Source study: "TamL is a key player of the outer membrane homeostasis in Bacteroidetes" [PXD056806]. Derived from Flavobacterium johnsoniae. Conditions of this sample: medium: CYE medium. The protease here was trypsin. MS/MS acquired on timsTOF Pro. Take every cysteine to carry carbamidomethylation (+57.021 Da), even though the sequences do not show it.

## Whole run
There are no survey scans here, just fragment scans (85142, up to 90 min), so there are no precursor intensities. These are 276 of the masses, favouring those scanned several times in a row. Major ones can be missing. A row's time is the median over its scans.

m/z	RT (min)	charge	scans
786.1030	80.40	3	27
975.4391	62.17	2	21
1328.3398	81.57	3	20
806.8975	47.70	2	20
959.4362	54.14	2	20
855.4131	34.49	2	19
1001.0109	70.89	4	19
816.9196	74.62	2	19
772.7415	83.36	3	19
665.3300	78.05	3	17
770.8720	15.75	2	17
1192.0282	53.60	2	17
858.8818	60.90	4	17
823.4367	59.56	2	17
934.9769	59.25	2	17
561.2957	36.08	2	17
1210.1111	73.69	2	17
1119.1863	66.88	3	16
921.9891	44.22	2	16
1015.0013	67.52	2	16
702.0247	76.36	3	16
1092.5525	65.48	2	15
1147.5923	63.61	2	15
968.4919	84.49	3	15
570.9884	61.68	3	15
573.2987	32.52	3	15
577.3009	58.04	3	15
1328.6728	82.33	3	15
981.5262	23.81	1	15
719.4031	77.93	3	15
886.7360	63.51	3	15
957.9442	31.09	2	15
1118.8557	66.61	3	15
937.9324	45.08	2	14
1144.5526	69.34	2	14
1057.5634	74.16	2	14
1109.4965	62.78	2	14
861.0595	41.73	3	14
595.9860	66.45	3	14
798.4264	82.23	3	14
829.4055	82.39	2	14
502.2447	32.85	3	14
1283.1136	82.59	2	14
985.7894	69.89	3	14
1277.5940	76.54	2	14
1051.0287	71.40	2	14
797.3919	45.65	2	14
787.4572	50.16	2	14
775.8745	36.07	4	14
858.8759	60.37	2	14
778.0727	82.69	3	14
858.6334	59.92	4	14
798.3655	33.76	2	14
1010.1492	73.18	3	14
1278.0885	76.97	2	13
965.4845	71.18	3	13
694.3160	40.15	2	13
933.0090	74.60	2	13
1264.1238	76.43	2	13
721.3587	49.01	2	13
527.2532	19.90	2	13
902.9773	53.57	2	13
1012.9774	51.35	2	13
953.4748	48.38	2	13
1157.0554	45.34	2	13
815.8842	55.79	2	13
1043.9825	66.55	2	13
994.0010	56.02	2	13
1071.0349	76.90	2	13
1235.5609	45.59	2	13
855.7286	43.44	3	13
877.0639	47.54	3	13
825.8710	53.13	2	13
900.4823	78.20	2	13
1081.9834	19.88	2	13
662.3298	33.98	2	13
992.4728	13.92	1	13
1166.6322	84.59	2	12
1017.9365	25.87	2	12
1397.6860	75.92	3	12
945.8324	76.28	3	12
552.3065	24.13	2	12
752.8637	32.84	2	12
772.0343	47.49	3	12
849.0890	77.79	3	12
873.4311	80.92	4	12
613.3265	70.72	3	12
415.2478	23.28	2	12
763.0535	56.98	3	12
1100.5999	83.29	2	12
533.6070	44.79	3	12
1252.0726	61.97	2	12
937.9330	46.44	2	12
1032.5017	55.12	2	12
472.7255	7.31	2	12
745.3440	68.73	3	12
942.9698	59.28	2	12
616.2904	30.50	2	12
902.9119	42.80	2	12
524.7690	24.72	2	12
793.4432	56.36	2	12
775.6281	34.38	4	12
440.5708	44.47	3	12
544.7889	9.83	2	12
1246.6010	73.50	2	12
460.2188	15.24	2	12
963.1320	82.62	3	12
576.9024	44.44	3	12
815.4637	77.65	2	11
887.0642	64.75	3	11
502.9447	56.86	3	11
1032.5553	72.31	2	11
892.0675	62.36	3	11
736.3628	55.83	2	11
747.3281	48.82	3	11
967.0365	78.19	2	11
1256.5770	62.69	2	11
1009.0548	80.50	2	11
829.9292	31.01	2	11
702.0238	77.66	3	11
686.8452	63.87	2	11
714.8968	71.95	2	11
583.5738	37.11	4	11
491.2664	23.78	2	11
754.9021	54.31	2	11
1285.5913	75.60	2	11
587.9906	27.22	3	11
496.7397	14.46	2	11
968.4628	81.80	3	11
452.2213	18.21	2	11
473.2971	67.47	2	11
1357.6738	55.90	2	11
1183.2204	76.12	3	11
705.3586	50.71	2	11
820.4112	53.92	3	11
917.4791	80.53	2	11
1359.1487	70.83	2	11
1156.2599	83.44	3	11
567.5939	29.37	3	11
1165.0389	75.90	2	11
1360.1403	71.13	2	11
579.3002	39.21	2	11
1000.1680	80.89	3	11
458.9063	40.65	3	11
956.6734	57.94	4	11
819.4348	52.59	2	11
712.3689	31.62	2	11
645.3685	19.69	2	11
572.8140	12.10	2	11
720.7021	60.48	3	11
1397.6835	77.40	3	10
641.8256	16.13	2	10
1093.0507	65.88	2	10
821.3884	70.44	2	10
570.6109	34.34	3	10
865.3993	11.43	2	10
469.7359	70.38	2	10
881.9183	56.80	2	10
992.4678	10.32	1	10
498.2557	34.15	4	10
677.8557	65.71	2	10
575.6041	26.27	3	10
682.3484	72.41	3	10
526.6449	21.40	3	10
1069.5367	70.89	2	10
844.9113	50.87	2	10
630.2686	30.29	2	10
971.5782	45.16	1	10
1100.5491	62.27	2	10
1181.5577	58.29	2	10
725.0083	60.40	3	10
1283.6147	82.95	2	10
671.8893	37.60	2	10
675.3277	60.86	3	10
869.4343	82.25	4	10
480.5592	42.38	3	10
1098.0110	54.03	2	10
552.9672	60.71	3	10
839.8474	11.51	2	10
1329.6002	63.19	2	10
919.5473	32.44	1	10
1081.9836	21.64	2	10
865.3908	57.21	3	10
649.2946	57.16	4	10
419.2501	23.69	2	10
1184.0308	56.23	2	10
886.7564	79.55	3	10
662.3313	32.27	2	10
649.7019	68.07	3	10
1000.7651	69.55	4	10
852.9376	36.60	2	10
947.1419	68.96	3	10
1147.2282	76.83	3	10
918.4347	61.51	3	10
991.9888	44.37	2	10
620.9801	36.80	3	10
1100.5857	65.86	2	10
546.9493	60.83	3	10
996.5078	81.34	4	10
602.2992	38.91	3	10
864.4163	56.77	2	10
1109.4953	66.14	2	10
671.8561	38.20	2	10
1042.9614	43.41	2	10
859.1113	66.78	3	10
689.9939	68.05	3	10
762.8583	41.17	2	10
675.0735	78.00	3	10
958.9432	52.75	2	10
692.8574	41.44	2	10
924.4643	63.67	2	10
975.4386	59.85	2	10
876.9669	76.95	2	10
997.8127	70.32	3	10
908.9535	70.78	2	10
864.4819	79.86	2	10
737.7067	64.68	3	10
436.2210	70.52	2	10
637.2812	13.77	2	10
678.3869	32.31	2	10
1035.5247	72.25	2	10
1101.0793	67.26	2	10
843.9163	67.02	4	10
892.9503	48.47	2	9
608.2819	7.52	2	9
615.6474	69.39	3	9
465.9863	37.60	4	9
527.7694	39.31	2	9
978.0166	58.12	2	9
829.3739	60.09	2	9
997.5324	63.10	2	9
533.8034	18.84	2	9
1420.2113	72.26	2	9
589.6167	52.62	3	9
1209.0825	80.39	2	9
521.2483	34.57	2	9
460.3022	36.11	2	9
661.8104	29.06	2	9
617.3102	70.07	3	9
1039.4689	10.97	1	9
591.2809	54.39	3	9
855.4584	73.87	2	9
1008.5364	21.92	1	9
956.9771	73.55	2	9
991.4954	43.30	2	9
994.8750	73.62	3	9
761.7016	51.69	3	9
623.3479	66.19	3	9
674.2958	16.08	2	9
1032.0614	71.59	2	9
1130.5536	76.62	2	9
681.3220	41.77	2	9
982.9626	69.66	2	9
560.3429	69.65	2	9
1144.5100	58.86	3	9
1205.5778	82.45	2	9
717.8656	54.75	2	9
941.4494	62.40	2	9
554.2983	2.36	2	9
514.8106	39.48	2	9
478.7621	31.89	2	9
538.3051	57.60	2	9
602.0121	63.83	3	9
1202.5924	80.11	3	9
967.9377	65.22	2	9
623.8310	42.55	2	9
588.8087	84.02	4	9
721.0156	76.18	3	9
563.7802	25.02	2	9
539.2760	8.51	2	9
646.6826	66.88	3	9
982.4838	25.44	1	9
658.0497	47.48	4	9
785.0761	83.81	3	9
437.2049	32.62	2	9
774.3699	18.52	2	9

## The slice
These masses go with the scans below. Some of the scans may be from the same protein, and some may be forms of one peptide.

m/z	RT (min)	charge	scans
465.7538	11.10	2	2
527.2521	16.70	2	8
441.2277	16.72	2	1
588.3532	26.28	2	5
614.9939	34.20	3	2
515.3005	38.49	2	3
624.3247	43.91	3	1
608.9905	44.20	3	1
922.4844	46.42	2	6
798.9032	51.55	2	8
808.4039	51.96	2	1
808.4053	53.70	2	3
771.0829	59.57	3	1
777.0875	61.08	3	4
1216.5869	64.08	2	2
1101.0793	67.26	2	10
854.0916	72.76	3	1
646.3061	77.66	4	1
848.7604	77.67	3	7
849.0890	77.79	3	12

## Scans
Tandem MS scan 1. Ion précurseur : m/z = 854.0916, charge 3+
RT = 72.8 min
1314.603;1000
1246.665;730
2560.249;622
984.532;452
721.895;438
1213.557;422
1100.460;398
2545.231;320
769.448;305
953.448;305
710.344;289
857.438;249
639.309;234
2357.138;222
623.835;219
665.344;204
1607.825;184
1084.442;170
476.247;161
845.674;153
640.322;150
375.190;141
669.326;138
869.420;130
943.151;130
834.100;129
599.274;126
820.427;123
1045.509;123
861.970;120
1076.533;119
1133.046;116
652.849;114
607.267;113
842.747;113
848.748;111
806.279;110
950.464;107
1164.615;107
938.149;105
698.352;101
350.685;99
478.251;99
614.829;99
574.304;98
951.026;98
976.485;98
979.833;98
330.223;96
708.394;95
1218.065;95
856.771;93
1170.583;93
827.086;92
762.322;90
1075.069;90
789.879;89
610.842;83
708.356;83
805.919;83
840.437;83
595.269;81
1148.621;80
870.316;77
Assignment: KIDLLDASQYVTIM(ox)NEAYTNGGK
Confidence: secure
Source protein: TonB-linked outer membrane protein, SusC/RagA family (SAMN05444388_101374, A0A1M5GE35)
Assignments:
m/z 476.247: y5
m/z 639.309: y6
m/z 710.344: y7
m/z 953.448: y9
m/z 1100.460: y10
m/z 1213.557: y11
m/z 1314.603: y12
m/z 769.448: b7
m/z 984.532: b9
m/z 574.304: b10^2
m/z 1246.665: b11
m/z 623.835: b11^2
m/z 1607.825: b14
m/z 2357.138: b21
m/z 614.829: b11-H2O^2
m/z 665.344: b12-H2O^2
m/z 721.895: b13-H2O^2
m/z 2560.249: precursor

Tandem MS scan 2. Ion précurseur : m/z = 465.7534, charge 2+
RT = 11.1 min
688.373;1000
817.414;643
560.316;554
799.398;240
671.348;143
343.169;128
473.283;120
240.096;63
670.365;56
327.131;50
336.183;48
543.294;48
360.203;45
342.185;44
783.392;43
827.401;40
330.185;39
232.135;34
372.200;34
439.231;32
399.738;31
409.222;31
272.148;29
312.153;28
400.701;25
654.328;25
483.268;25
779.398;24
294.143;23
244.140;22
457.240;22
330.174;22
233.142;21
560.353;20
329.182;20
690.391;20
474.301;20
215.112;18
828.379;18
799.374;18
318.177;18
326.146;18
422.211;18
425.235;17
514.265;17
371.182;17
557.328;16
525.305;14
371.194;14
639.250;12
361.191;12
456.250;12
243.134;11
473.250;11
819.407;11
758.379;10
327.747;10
Assignment: IEQSLQGR
Confidence: secure
Source protein: TonB-linked outer membrane protein, SusC/RagA family (SAMN05444388_101374, A0A1M5GE35)
Assignments:
m/z 360.203: y3
m/z 473.283: y4
m/z 560.316: y5
m/z 688.373: y6
m/z 817.414: y7
m/z 243.134: b2
m/z 371.194: b3
m/z 215.112: y2-NH3
m/z 343.169: y3-NH3
m/z 543.294: y5-NH3
m/z 272.148: y5-NH3^2
m/z 670.365: y6-H2O
m/z 671.348: y6-NH3
m/z 799.398: y7-H2O
m/z 400.701: y7-NH3^2
m/z 457.240: precursor-NH3^2
m/z 329.182: internal QSL

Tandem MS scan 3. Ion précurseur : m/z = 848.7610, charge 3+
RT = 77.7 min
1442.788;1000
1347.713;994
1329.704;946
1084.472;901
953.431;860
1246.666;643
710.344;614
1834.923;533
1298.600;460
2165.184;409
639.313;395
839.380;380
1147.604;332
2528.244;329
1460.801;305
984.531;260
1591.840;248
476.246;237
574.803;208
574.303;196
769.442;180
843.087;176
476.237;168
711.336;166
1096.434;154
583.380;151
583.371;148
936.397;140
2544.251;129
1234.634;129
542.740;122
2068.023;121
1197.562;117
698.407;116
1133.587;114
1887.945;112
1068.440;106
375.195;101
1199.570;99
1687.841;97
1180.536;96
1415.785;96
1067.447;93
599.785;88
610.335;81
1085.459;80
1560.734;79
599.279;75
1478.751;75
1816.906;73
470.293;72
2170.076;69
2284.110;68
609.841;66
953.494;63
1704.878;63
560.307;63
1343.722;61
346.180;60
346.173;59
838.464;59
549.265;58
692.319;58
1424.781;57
Relative to scan 1, this peptide measures about 15.99 Da lighter. The peaks in common include scan 1's b7, b9, b10^2, b11, y5, y6, y7 and y9. Shifted by that mass: that scan's b14 to 1591.840, y10 to 1084.472, y11 to 1197.562, y12 to 1298.600.
Assignment: KIDLLDASQYVTIMNEAYTNGGK
Confidence: secure
Source protein: TonB-linked outer membrane protein, SusC/RagA family (SAMN05444388_101374, A0A1M5GE35)
Assignments:
m/z 375.195: y4
m/z 476.246: y5
m/z 639.313: y6
m/z 710.344: y7
m/z 839.380: y8
m/z 953.431: y9
m/z 1084.472: y10
m/z 542.740: y10^2
m/z 1197.562: y11
m/z 599.279: y11^2
m/z 1298.600: y12
m/z 1560.734: y14
m/z 470.293: b4
m/z 583.380: b5
m/z 698.407: b6
m/z 769.442: b7
m/z 984.531: b9
m/z 1147.604: b10
m/z 574.303: b10^2
m/z 1246.666: b11
m/z 1347.713: b12
m/z 1460.801: b13
m/z 1591.840: b14
m/z 1834.923: b16
m/z 953.494: b17^2
m/z 2170.076: b19
m/z 2284.110: b20
m/z 1199.570: b22^2
m/z 936.397: y9-NH3
m/z 1067.447: y10-NH3
m/z 1180.536: y11-NH3
m/z 838.464: b8-H2O
m/z 1329.704: b12-H2O
m/z 1442.788: b13-H2O
m/z 1816.906: b16-H2O
m/z 1887.945: b17-H2O
m/z 843.087: precursor-NH3^3
m/z 2544.251: precursor
m/z 346.180: internal TIM
m/z 574.803: b10^2 isotope
m/z 599.785: y11^2 isotope

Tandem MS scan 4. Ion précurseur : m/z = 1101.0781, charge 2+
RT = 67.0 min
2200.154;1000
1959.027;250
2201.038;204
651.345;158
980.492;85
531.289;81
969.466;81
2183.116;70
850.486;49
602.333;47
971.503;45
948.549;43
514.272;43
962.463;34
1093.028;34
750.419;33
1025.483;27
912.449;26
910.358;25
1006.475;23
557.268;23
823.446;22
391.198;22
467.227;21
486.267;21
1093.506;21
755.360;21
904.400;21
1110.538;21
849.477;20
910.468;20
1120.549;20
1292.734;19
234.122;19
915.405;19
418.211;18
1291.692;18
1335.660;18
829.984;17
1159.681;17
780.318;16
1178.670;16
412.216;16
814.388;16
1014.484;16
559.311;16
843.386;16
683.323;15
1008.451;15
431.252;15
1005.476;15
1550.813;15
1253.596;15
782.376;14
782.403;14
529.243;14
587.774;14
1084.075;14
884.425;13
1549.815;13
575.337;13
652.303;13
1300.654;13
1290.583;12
Assignment: LQPESQNLN(deam)EVVVVGYGVQK
Confidence: probable
Source protein: TonB-linked outer membrane protein, SusC/RagA family (SAMN05444388_101374, A0A1M5GE35)
Assignments:
m/z 651.345: y6
m/z 750.419: y7
m/z 849.477: y8
m/z 948.549: y9
m/z 1291.692: y12
m/z 980.492: y18^2
m/z 683.323: b6
m/z 910.468: b8
m/z 1025.483: b9
m/z 1253.596: b11
m/z 1550.813: b14
m/z 971.503: y18-H2O^2
m/z 1008.451: b9-NH3
m/z 1335.660: b12-NH3

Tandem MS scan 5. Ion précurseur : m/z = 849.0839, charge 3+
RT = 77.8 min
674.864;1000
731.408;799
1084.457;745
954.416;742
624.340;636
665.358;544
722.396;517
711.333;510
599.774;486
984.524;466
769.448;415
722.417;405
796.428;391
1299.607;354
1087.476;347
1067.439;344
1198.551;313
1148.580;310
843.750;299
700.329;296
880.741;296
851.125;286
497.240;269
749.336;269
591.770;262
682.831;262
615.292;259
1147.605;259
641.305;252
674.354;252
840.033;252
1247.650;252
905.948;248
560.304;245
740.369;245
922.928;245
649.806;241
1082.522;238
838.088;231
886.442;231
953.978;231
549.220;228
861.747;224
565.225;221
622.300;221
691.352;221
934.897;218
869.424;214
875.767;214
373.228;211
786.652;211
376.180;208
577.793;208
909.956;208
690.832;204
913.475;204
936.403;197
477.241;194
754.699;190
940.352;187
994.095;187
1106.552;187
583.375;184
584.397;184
Assignment: unidentified

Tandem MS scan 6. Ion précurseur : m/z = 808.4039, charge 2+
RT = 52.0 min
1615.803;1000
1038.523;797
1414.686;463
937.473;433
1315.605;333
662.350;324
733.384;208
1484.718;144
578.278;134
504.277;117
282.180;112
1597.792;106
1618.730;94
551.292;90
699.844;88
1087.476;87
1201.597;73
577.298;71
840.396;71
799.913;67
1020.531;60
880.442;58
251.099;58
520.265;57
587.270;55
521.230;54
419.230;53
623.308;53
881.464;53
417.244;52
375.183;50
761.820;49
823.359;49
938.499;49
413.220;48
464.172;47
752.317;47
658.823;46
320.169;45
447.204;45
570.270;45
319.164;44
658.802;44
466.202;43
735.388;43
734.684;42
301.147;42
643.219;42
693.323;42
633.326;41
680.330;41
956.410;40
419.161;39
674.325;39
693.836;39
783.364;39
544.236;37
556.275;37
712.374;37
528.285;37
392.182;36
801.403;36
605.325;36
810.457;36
Assignment: ISVNYTGFAGTSQAAK selected as M+1
Confidence: uncertain
Next best: ISVN(deam)YTGFAGTSQAAK [outside chance]
The 1 Da shift has two readings: isotope or deamidation.
Source protein: TonB-linked outer membrane protein, SusC/RagA family (SAMN05444388_101374, A0A1M5GE35)
Assignments under the best match:
m/z 417.244: y4
m/z 504.277: y5
m/z 605.325: y6
m/z 662.350: y7
m/z 733.384: y8
m/z 880.442: y9
m/z 937.473: y10
m/z 1038.523: y11
m/z 1201.597: y12
m/z 1315.605: y13
m/z 1414.686: y14
m/z 577.298: b5
m/z 1020.531: y11-H2O
m/z 1484.718: y15-NH3
m/z 282.180: b3-H2O

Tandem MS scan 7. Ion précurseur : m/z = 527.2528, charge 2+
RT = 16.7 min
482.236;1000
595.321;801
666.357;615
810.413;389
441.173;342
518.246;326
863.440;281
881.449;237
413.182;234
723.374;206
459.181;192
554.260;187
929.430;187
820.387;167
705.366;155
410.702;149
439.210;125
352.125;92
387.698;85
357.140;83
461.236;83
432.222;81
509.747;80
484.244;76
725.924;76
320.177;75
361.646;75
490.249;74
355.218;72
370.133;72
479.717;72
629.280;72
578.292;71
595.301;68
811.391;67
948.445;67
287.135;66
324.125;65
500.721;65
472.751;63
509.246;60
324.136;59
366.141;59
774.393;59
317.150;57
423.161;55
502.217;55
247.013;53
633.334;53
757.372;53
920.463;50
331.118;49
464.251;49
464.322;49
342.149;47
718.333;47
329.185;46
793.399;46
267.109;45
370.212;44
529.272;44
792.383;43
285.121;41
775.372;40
Assignment: DGASGAIYGSR
Confidence: secure
Source protein: TonB-linked outer membrane protein, SusC/RagA family (SAMN05444388_101374, A0A1M5GE35)
Assignments:
m/z 482.236: y4
m/z 595.321: y5
m/z 666.357: y6
m/z 723.374: y7
m/z 810.413: y8
m/z 881.449: y9
m/z 459.181: b6
m/z 578.292: y5-NH3
m/z 705.366: y7-H2O
m/z 863.440: y9-H2O
m/z 432.222: y9-H2O^2
m/z 920.463: y10-H2O
m/z 370.133: b5-H2O
m/z 441.173: b6-H2O
m/z 554.260: b7-H2O
m/z 518.246: precursor-H2O^2
m/z 287.135: internal ASGA
m/z 329.185: internal SGAI

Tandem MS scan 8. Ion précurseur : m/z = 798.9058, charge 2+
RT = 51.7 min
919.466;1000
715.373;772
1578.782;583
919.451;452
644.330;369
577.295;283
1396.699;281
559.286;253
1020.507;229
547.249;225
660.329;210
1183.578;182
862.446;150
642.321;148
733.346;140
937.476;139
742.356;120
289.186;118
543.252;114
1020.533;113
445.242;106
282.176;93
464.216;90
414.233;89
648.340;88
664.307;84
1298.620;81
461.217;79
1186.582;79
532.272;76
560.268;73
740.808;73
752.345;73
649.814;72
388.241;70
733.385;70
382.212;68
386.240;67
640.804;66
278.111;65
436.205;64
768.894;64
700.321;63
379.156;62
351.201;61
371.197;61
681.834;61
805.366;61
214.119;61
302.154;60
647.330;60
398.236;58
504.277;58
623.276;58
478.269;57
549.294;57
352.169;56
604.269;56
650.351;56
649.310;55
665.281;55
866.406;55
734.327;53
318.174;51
Assignment: none found

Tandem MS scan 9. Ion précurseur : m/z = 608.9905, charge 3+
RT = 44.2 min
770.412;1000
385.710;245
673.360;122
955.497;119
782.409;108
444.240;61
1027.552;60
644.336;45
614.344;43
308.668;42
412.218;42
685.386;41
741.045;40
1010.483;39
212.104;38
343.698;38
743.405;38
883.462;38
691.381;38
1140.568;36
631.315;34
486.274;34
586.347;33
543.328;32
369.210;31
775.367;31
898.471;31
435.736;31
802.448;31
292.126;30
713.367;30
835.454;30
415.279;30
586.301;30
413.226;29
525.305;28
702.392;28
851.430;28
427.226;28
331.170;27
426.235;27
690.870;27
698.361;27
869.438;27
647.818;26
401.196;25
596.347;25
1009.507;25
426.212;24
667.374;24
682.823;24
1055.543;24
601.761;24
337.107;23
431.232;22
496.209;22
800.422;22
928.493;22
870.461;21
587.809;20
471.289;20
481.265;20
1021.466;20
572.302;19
Assignment: VSGVSIAANAGQPGSAST(-h2o)IR
Confidence: outside chance
Next best: VSGVSIAANAGQPGSAS(-h2o)TIR [outside chance]; VSGVSIAANAGQPGS(-h2o)ASTIR [outside chance]
The fragments leave the site open.
Source protein: TonB-linked outer membrane protein, SusC/RagA family (SAMN05444388_101374, A0A1M5GE35), if the peptide is right
Assignments under the best match:
m/z 308.668: y6^2
m/z 673.360: y7
m/z 770.412: y8
m/z 385.710: y8^2
m/z 898.471: y9
m/z 955.497: y10
m/z 1140.568: y12
m/z 698.361: y15^2
m/z 614.344: b7
m/z 685.386: b8
m/z 870.461: b10
m/z 1055.543: b12
m/z 1009.507: y11-NH3
m/z 412.218: b5-H2O
m/z 525.305: b6-H2O
m/z 667.374: b8-H2O
m/z 782.409: b9-NH3
m/z 1027.552: a12

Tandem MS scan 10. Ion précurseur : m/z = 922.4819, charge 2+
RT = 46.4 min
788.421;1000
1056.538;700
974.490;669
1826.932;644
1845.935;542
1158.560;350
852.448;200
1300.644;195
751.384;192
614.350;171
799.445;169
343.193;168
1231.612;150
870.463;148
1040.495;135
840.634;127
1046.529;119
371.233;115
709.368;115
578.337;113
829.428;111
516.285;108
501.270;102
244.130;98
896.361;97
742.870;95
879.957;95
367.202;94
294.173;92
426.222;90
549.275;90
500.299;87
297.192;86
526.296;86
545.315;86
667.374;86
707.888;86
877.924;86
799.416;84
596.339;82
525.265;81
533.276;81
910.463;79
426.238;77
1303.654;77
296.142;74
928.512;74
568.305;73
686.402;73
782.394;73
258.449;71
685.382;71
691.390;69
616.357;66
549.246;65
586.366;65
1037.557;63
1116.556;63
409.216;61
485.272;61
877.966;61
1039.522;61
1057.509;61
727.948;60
Assignment: VSGVSIAANAGQ(deam)PGSASTIR
Confidence: favoured
Source protein: TonB-linked outer membrane protein, SusC/RagA family (SAMN05444388_101374, A0A1M5GE35), if the peptide is right
Assignments:
m/z 788.421: y8
m/z 974.490: y10
m/z 751.384: y16^2
m/z 829.428: y18^2
m/z 244.130: b3
m/z 343.193: b4
m/z 614.350: b7
m/z 685.382: b8
m/z 799.445: b9
m/z 870.463: b10
m/z 1056.538: b12
m/z 371.233: y3-H2O
m/z 742.870: y16-NH3^2
m/z 596.339: b7-H2O
m/z 667.374: b8-H2O
m/z 782.394: b9-NH3
m/z 852.448: b10-H2O
m/z 910.463: b11-NH3
m/z 1039.522: b12-NH3

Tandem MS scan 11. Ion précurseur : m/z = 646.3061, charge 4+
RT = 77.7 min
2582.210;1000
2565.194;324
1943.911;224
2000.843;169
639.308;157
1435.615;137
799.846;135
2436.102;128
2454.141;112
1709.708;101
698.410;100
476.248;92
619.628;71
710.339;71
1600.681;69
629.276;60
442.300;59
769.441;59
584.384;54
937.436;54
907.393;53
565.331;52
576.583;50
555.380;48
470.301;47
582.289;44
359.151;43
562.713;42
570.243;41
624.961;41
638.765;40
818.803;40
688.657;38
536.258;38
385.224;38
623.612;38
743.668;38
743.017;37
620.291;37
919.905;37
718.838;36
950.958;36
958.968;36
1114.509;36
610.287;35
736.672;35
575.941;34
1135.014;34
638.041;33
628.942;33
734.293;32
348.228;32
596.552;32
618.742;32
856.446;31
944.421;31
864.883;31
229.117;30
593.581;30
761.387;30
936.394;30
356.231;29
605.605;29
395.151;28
Assignment: KIDLLDASQYVTIMNEAYTNGGK and a calcium ion in place of two protons (+37.947 Da), position not fixed by the fragments
Confidence: uncertain
Source protein: TonB-linked outer membrane protein, SusC/RagA family (SAMN05444388_101374, A0A1M5GE35), if the peptide is right
Assignments:
m/z 476.248: y5
m/z 639.308: y6
m/z 710.339: y7
m/z 1435.615: y13
m/z 799.846: y14^2
m/z 907.393: y16^2
m/z 2454.141: y22
m/z 470.301: b4
m/z 698.410: b6
m/z 769.441: b7
m/z 385.224: b7^2
m/z 1943.911: b17
m/z 2436.102: b22
m/z 1709.708: y15-NH3
m/z 442.300: a4
m/z 2582.210: precursor

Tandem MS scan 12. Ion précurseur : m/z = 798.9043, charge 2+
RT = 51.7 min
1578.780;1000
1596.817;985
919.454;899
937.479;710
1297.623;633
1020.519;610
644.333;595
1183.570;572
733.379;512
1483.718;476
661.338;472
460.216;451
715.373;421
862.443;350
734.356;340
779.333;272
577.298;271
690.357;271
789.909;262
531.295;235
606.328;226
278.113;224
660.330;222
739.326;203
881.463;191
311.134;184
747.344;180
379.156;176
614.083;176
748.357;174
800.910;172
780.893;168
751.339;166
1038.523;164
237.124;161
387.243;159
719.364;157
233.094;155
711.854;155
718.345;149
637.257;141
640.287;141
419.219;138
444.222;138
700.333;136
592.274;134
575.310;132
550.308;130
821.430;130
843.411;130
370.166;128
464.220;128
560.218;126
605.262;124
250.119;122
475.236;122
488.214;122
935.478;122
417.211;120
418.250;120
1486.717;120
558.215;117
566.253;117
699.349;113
Assignment: ISVNYTGFAGT(-h2o)SQAAK
Confidence: outside chance
Next best: ISVNYTGFAGTS(-h2o)QAAK [outside chance]
The fragments leave the site open.
Source protein: TonB-linked outer membrane protein, SusC/RagA family (SAMN05444388_101374, A0A1M5GE35), if the peptide is right
Assignments under the best match:
m/z 644.333: y7
m/z 715.373: y8
m/z 862.443: y9
m/z 919.454: y10
m/z 1020.519: y11
m/z 1183.570: y12
m/z 1297.623: y13
m/z 1483.718: y15
m/z 577.298: b5
m/z 660.330: b6-H2O
m/z 718.345: b7-NH3
m/z 935.478: b9-H2O
m/z 789.909: precursor-H2O^2

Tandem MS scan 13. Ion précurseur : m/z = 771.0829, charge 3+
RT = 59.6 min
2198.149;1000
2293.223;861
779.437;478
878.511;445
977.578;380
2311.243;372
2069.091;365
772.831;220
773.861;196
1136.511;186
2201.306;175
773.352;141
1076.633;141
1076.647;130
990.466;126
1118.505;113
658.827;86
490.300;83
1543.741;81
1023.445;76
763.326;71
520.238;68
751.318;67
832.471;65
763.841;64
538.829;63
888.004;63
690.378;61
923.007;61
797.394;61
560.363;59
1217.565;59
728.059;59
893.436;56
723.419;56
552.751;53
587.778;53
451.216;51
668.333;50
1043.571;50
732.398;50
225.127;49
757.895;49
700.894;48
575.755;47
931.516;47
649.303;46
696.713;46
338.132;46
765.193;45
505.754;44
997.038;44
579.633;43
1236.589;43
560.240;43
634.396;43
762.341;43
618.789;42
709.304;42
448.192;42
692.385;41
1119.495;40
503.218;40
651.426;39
Assignment: LQ(-nh3)PESQNLNEVVVVGYGVQKK
Confidence: outside chance
Source protein: TonB-linked outer membrane protein, SusC/RagA family (SAMN05444388_101374, A0A1M5GE35), if the peptide is right
Assignments:
m/z 779.437: y7
m/z 878.511: y8
m/z 977.578: y9
m/z 1076.647: y10
m/z 538.829: y10^2
m/z 2198.149: y20
m/z 225.127: b2
m/z 451.216: b4
m/z 893.436: b8
m/z 1136.511: b10
m/z 700.894: y13-H2O^2
m/z 2069.091: y19-H2O
m/z 520.238: b5-H2O
m/z 762.341: b7-H2O
m/z 763.326: b7-NH3
m/z 990.466: b9-NH3
m/z 1118.505: b10-H2O
m/z 1119.495: b10-NH3
m/z 1217.565: b11-H2O
m/z 2311.243: precursor
m/z 338.132: internal Q(-nh3)PE

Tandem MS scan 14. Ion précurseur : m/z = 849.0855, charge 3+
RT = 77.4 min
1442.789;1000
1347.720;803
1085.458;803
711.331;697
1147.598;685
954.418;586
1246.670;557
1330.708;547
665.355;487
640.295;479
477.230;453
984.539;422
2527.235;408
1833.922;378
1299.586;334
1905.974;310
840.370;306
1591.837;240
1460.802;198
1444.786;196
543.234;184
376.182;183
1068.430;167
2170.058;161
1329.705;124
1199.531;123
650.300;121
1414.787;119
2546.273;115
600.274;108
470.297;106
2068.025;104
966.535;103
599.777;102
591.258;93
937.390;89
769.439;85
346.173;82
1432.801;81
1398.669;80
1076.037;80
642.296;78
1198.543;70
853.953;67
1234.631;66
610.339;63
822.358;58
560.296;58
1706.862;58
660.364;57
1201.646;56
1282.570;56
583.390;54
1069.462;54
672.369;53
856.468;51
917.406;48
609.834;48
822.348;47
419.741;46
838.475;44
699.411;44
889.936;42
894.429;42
Relative to scan 3, this peptide measures about 0.97 Da heavier. The peaks in common include that scan's b7, b9, b10, b11, b12, b13, b14 and b19. Moved by the same mass: scan 3's y5 to 477.230, y6 to 640.295, y7 to 711.331, y8 to 840.370, y9 to 954.418.
Assignment: KIDLLDASQYVTIMNEAYTN(deam)GGK
Confidence: probable
Source protein: TonB-linked outer membrane protein, SusC/RagA family (SAMN05444388_101374, A0A1M5GE35)
Assignments:
m/z 376.182: y4
m/z 477.230: y5
m/z 640.295: y6
m/z 711.331: y7
m/z 840.370: y8
m/z 954.418: y9
m/z 1085.458: y10
m/z 543.234: y10^2
m/z 1198.543: y11
m/z 599.777: y11^2
m/z 1299.586: y12
m/z 650.300: y12^2
m/z 1398.669: y13
m/z 470.297: b4
m/z 583.390: b5
m/z 769.439: b7
m/z 856.468: b8
m/z 984.539: b9
m/z 1147.598: b10
m/z 1246.670: b11
m/z 1347.720: b12
m/z 1460.802: b13
m/z 1591.837: b14
m/z 1905.974: b17
m/z 2170.058: b19
m/z 822.358: y8-H2O
m/z 937.390: y9-NH3
m/z 1068.430: y10-NH3
m/z 591.258: y11-NH3^2
m/z 1282.570: y12-NH3
m/z 838.475: b8-H2O
m/z 419.741: b8-H2O^2
m/z 966.535: b9-H2O
m/z 1329.705: b12-H2O
m/z 1330.708: b12-NH3
m/z 665.355: b12-H2O^2
m/z 1442.789: b13-H2O
m/z 1432.801: a13
m/z 600.274: y11^2 isotope

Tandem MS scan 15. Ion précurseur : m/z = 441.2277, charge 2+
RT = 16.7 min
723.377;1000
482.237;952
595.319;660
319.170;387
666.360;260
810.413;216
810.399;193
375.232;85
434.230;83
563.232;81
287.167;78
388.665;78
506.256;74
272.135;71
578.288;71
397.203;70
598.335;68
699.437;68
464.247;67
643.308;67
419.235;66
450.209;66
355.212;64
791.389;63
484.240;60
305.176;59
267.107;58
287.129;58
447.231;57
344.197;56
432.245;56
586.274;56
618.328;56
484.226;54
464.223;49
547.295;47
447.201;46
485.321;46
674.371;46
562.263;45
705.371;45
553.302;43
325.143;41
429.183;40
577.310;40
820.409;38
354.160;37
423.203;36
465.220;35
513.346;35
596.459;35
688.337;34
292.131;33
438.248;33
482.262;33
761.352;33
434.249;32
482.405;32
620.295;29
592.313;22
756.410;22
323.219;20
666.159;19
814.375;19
Relative to scan 7, this peptide measures about 172.05 Da lighter. Shared peaks include scan 7's y4, y5, y6, y7 and y8. Moved by the same mass: scan 7's b6 to 287.129 (b4 here).
Assignment: ASGAIYGSR
Confidence: secure
Source protein: TonB-linked outer membrane protein, SusC/RagA family (SAMN05444388_101374, A0A1M5GE35)
Assignments:
m/z 319.170: y3
m/z 482.237: y4
m/z 595.319: y5
m/z 666.360: y6
m/z 723.377: y7
m/z 810.413: y8
m/z 287.129: b4
m/z 620.295: b7
m/z 464.223: y4-H2O
m/z 577.310: y5-H2O
m/z 578.288: y5-NH3
m/z 705.371: y7-H2O
m/z 397.203: y8-NH3^2

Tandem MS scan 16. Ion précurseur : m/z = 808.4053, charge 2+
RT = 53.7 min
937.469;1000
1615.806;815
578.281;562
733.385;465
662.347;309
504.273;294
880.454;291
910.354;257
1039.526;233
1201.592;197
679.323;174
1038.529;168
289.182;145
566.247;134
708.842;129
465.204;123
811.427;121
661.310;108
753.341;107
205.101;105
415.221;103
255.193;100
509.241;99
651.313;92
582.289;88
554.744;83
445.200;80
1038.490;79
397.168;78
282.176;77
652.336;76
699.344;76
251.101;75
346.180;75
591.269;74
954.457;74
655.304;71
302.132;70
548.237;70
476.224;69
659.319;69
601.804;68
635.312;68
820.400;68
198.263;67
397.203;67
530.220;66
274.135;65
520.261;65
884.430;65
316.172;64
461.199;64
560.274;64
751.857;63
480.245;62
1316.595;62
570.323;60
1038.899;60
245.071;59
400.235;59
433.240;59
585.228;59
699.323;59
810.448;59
Assignment: ISVN(deam)YTGFAGTSQAAK
Confidence: secure
Source protein: TonB-linked outer membrane protein, SusC/RagA family (SAMN05444388_101374, A0A1M5GE35)
Assignments:
m/z 289.182: y3
m/z 504.273: y5
m/z 662.347: y7
m/z 733.385: y8
m/z 880.454: y9
m/z 937.469: y10
m/z 1038.529: y11
m/z 1201.592: y12
m/z 1316.595: y13
m/z 751.857: y15^2
m/z 415.221: b4
m/z 578.281: b5
m/z 679.323: b6
m/z 954.457: b9
m/z 699.344: y14-H2O^2
m/z 282.176: b3-H2O
m/z 397.203: b4-H2O
m/z 560.274: b5-H2O
m/z 661.310: b6-H2O
m/z 302.132: internal SVN(deam)

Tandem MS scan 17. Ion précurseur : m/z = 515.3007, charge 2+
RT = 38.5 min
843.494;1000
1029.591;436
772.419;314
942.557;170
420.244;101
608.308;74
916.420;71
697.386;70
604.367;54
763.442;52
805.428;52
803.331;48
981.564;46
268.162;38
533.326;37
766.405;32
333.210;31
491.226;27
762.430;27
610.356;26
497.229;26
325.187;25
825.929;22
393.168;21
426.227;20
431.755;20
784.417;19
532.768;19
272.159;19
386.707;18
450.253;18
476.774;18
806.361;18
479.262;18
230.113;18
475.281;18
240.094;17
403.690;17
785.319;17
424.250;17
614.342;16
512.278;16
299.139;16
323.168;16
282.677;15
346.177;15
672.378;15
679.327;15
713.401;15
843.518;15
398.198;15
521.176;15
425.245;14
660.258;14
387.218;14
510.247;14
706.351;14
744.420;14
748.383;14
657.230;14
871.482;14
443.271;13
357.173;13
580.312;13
Assignment: SVVT(-h2o)GAISSVK
Confidence: uncertain
Source protein: TonB-linked outer membrane protein, SusC/RagA family (SAMN05444388_101374, A0A1M5GE35), if the peptide is right
Assignments:
m/z 333.210: y3
m/z 420.244: y4
m/z 533.326: y5
m/z 604.367: y6
m/z 744.420: y8
m/z 843.494: y9
m/z 942.557: y10
m/z 426.227: b5
m/z 610.356: b7
m/z 697.386: b8
m/z 784.417: b9
m/z 268.162: b3-H2O
m/z 479.262: b6-H2O
m/z 766.405: b9-H2O
m/z 1029.591: precursor
m/z 272.159: internal AIS
m/z 325.187: internal T(-h2o)GAI

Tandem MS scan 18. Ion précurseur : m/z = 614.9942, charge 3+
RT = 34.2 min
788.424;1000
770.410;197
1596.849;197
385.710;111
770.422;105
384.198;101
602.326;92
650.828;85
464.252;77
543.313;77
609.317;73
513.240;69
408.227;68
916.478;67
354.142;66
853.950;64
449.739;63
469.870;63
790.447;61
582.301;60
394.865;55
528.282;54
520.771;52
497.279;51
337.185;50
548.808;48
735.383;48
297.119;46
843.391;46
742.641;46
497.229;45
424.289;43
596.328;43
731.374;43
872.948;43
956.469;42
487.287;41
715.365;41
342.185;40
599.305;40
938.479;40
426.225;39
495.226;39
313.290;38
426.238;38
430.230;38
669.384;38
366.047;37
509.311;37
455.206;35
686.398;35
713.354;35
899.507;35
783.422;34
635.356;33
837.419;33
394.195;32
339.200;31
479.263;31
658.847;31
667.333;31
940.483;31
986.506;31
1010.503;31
Assignment: VSGVSIAANAGQPGSASTIR
Confidence: uncertain
Source protein: TonB-linked outer membrane protein, SusC/RagA family (SAMN05444388_101374, A0A1M5GE35), if the peptide is right
Assignments:
m/z 788.424: y8
m/z 916.478: y9
m/z 650.828: y14^2
m/z 430.230: b5
m/z 543.313: b6
m/z 337.185: y7-H2O^2
m/z 770.410: y8-H2O
m/z 385.710: y8-H2O^2
m/z 449.739: y9-H2O^2
m/z 956.469: y10-NH3
m/z 609.317: precursor-NH3^3

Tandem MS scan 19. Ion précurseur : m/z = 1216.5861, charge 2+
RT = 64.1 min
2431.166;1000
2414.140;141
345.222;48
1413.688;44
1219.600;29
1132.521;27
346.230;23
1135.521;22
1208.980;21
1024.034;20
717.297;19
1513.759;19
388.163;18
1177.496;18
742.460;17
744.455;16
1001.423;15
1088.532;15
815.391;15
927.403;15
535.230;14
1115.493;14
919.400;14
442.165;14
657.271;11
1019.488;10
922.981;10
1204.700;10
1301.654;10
Assignment: QQMAQFGQVNPSDEEVQGIVAR selected as M+1
Confidence: probable
Source protein: Trigger factor, N-terminal domain protein (Fjoh_1701, A5FJ86)
Assignments:
m/z 345.222: y3
m/z 742.460: y7
m/z 1413.688: y13
m/z 388.163: b3
m/z 919.400: b8
m/z 1132.521: b10
m/z 442.165: b4-NH3
m/z 717.297: b6-NH3
m/z 1115.493: b10-NH3
m/z 2431.166: precursor

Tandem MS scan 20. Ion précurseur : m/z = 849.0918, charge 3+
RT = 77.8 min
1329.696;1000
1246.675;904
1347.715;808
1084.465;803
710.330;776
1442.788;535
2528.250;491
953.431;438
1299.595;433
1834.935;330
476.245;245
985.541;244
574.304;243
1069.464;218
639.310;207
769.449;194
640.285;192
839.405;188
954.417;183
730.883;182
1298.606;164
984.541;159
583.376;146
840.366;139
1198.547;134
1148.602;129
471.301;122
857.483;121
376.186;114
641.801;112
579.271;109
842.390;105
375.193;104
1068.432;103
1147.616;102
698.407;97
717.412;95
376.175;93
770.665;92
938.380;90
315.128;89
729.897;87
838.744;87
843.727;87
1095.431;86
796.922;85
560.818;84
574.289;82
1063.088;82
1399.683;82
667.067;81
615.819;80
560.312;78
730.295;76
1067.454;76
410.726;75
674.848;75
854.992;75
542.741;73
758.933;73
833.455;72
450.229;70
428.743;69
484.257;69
Assignment: KIDLLDASQYVTIMNEAYTNGGK selected as M+1
Confidence: probable
Source protein: TonB-linked outer membrane protein, SusC/RagA family (SAMN05444388_101374, A0A1M5GE35)
Assignments:
m/z 375.193: y4
m/z 476.245: y5
m/z 639.310: y6
m/z 839.405: y8
m/z 953.431: y9
m/z 1084.465: y10
m/z 542.741: y10^2
m/z 1298.606: y12
m/z 583.376: b5
m/z 698.407: b6
m/z 769.449: b7
m/z 428.743: b8^2
m/z 984.541: b9
m/z 1147.616: b10
m/z 574.304: b10^2
m/z 1246.675: b11
m/z 1347.715: b12
m/z 1834.935: b16
m/z 1067.454: y10-NH3
m/z 484.257: b9-NH3^2
m/z 1329.696: b12-H2O
m/z 1442.788: b13-H2O
m/z 315.128: internal NEA
m/z 985.541: b9 isotope

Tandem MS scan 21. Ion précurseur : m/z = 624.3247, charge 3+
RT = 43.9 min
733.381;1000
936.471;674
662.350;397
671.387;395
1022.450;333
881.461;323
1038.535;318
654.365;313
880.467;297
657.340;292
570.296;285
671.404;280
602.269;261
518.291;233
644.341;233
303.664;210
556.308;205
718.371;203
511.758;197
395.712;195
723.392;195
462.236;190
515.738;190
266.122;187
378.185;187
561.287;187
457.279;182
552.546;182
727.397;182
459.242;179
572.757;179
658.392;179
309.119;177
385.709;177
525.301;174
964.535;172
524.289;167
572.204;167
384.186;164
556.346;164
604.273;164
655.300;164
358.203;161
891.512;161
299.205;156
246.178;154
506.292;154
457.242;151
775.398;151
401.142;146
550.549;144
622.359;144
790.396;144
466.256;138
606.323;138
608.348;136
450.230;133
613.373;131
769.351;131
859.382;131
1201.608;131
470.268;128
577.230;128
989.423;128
Relative to scan 16, the neutral mass is about 255.16 Da heavier. Recurring here: that scan's y7, y8, y9, y11 and y12.
Assignment: AGKISVNYTGFAGTSQAAK
Confidence: probable
Source protein: TonB-linked outer membrane protein, SusC/RagA family (SAMN05444388_101374, A0A1M5GE35)
Assignments:
m/z 662.350: y7
m/z 733.381: y8
m/z 880.467: y9
m/z 1038.535: y11
m/z 1201.608: y12
m/z 457.279: b5
m/z 556.346: b6
m/z 644.341: y7-H2O
m/z 459.242: b9-NH3^2
m/z 561.287: b11-NH3^2

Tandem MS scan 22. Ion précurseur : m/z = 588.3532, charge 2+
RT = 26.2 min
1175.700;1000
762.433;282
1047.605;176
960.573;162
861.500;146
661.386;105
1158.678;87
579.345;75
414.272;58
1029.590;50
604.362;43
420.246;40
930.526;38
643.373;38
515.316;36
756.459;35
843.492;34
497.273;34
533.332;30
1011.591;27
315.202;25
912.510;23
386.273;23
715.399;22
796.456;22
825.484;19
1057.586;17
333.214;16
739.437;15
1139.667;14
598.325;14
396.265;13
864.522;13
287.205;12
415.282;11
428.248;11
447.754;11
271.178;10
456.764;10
Assignment: KSVVTGAISSVK
Confidence: secure
Source protein: TonB-linked outer membrane protein, SusC/RagA family (SAMN05444388_101374, A0A1M5GE35)
Assignments:
m/z 333.214: y3
m/z 420.246: y4
m/z 533.332: y5
m/z 604.362: y6
m/z 661.386: y7
m/z 762.433: y8
m/z 861.500: y9
m/z 960.573: y10
m/z 1047.605: y11
m/z 315.202: b3
m/z 414.272: b4
m/z 515.316: b5
m/z 643.373: b7
m/z 756.459: b8
m/z 843.492: b9
m/z 930.526: b10
m/z 1029.590: b11
m/z 396.265: b4-H2O
m/z 739.437: b8-NH3
m/z 825.484: b9-H2O
m/z 912.510: b10-H2O
m/z 456.764: b10-H2O^2
m/z 1011.591: b11-H2O
m/z 287.205: a3
m/z 386.273: a4
m/z 579.345: precursor-H2O^2
m/z 1175.700: precursor

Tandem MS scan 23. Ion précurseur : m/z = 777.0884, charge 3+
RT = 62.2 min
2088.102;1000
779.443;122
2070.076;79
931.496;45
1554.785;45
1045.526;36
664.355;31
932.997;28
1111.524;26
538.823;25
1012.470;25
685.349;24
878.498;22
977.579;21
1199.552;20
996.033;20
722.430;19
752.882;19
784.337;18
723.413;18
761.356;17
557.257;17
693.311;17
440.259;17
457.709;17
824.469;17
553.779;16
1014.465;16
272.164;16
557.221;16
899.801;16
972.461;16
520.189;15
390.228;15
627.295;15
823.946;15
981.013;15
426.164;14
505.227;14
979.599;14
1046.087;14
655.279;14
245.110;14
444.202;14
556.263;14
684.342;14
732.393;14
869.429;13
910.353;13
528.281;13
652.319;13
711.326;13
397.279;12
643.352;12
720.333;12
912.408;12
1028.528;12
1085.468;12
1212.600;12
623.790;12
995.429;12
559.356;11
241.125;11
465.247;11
Assignment: LQPESQN(deam)LNEVVVVGYGVQKK
Confidence: uncertain
Next best: LQPESQNLN(deam)EVVVVGYGVQKK [uncertain]; LQPESQ(deam)NLNEVVVVGYGVQKK [outside chance]
The fragments leave the site open.
Source protein: TonB-linked outer membrane protein, SusC/RagA family (SAMN05444388_101374, A0A1M5GE35)
Assignments under the best match:
m/z 559.356: y5
m/z 722.430: y6
m/z 779.443: y7
m/z 390.228: y7^2
m/z 878.498: y8
m/z 977.579: y9
m/z 538.823: y10^2
m/z 823.946: y15^2
m/z 931.496: y17^2
m/z 996.033: y18^2
m/z 664.355: y18^3
m/z 2088.102: y19
m/z 2070.076: y19-H2O
m/z 397.279: internal VVVV
m/z 557.221: internal PESQN(deam)

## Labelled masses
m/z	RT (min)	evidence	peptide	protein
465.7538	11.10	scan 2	IEQSLQGR	TonB-linked outer membrane protein, SusC/RagA family (A0A1M5GE35)
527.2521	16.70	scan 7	DGASGAIYGSR	TonB-linked outer membrane protein, SusC/RagA family (A0A1M5GE35)
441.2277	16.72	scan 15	ASGAIYGSR	TonB-linked outer membrane protein, SusC/RagA family (A0A1M5GE35)
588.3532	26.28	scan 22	KSVVTGAISSVK	TonB-linked outer membrane protein, SusC/RagA family (A0A1M5GE35)
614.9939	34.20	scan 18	VSGVSIAANAGQPGSASTIR (uncertain)	TonB-linked outer membrane protein, SusC/RagA family (A0A1M5GE35), if the peptide is right
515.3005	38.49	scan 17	SVVT(-h2o)GAISSVK (only a guess)	TonB-linked outer membrane protein, SusC/RagA family (A0A1M5GE35), if the peptide is right
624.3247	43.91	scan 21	AGKISVNYTGFAGTSQAAK	TonB-linked outer membrane protein, SusC/RagA family (A0A1M5GE35)
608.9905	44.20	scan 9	VSGVSIAANAGQPGSAST(-h2o)IR (only a guess)	TonB-linked outer membrane protein, SusC/RagA family (A0A1M5GE35), if the peptide is right
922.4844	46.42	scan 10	VSGVSIAANAGQ(deam)PGSASTIR (uncertain)	TonB-linked outer membrane protein, SusC/RagA family (A0A1M5GE35), if the peptide is right
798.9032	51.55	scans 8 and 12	ISVNYTGFAGT(-h2o)SQAAK (only a guess)	TonB-linked outer membrane protein, SusC/RagA family (A0A1M5GE35), if the peptide is right
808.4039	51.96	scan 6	ISVNYTGFAGTSQAAK selected as M+1 (uncertain)	TonB-linked outer membrane protein, SusC/RagA family (A0A1M5GE35)
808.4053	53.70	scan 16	ISVN(deam)YTGFAGTSQAAK	TonB-linked outer membrane protein, SusC/RagA family (A0A1M5GE35)
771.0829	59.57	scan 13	LQ(-nh3)PESQNLNEVVVVGYGVQKK (only a guess)	TonB-linked outer membrane protein, SusC/RagA family (A0A1M5GE35), if the peptide is right
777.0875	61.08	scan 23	LQPESQN(deam)LNEVVVVGYGVQKK (site uncertain)	TonB-linked outer membrane protein, SusC/RagA family (A0A1M5GE35)
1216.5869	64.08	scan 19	QQMAQFGQVNPSDEEVQGIVAR selected as M+1	Trigger factor, N-terminal domain protein (A5FJ86)
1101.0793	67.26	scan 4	LQPESQNLN(deam)EVVVVGYGVQK	TonB-linked outer membrane protein, SusC/RagA family (A0A1M5GE35)
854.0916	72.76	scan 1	KIDLLDASQYVTIM(ox)NEAYTNGGK	TonB-linked outer membrane protein, SusC/RagA family (A0A1M5GE35)
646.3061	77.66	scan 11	KIDLLDASQYVTIMNEAYTNGGK and a calcium ion in place of two protons (+37.947 Da), position not fixed by the fragments (only a guess)	TonB-linked outer membrane protein, SusC/RagA family (A0A1M5GE35), if the peptide is right
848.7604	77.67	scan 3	KIDLLDASQYVTIMNEAYTNGGK	TonB-linked outer membrane protein, SusC/RagA family (A0A1M5GE35)
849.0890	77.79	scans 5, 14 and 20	KIDLLDASQYVTIMNEAYTN(deam)GGK	TonB-linked outer membrane protein, SusC/RagA family (A0A1M5GE35)

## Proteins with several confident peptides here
- Scans 1, 2, 3, 4, 6, 7, 14, 15, 16, 20, 21, 22 and 23: 9 peptides of TonB-linked outer membrane protein, SusC/RagA family (SAMN05444388_101374, A0A1M5GE35). These scans cover residues 95-126, 138-145, 207-217 and 232-273 of its 1049 residues. Scans 9, 10, 11, 12, 13, 17 and 18 may belong here too.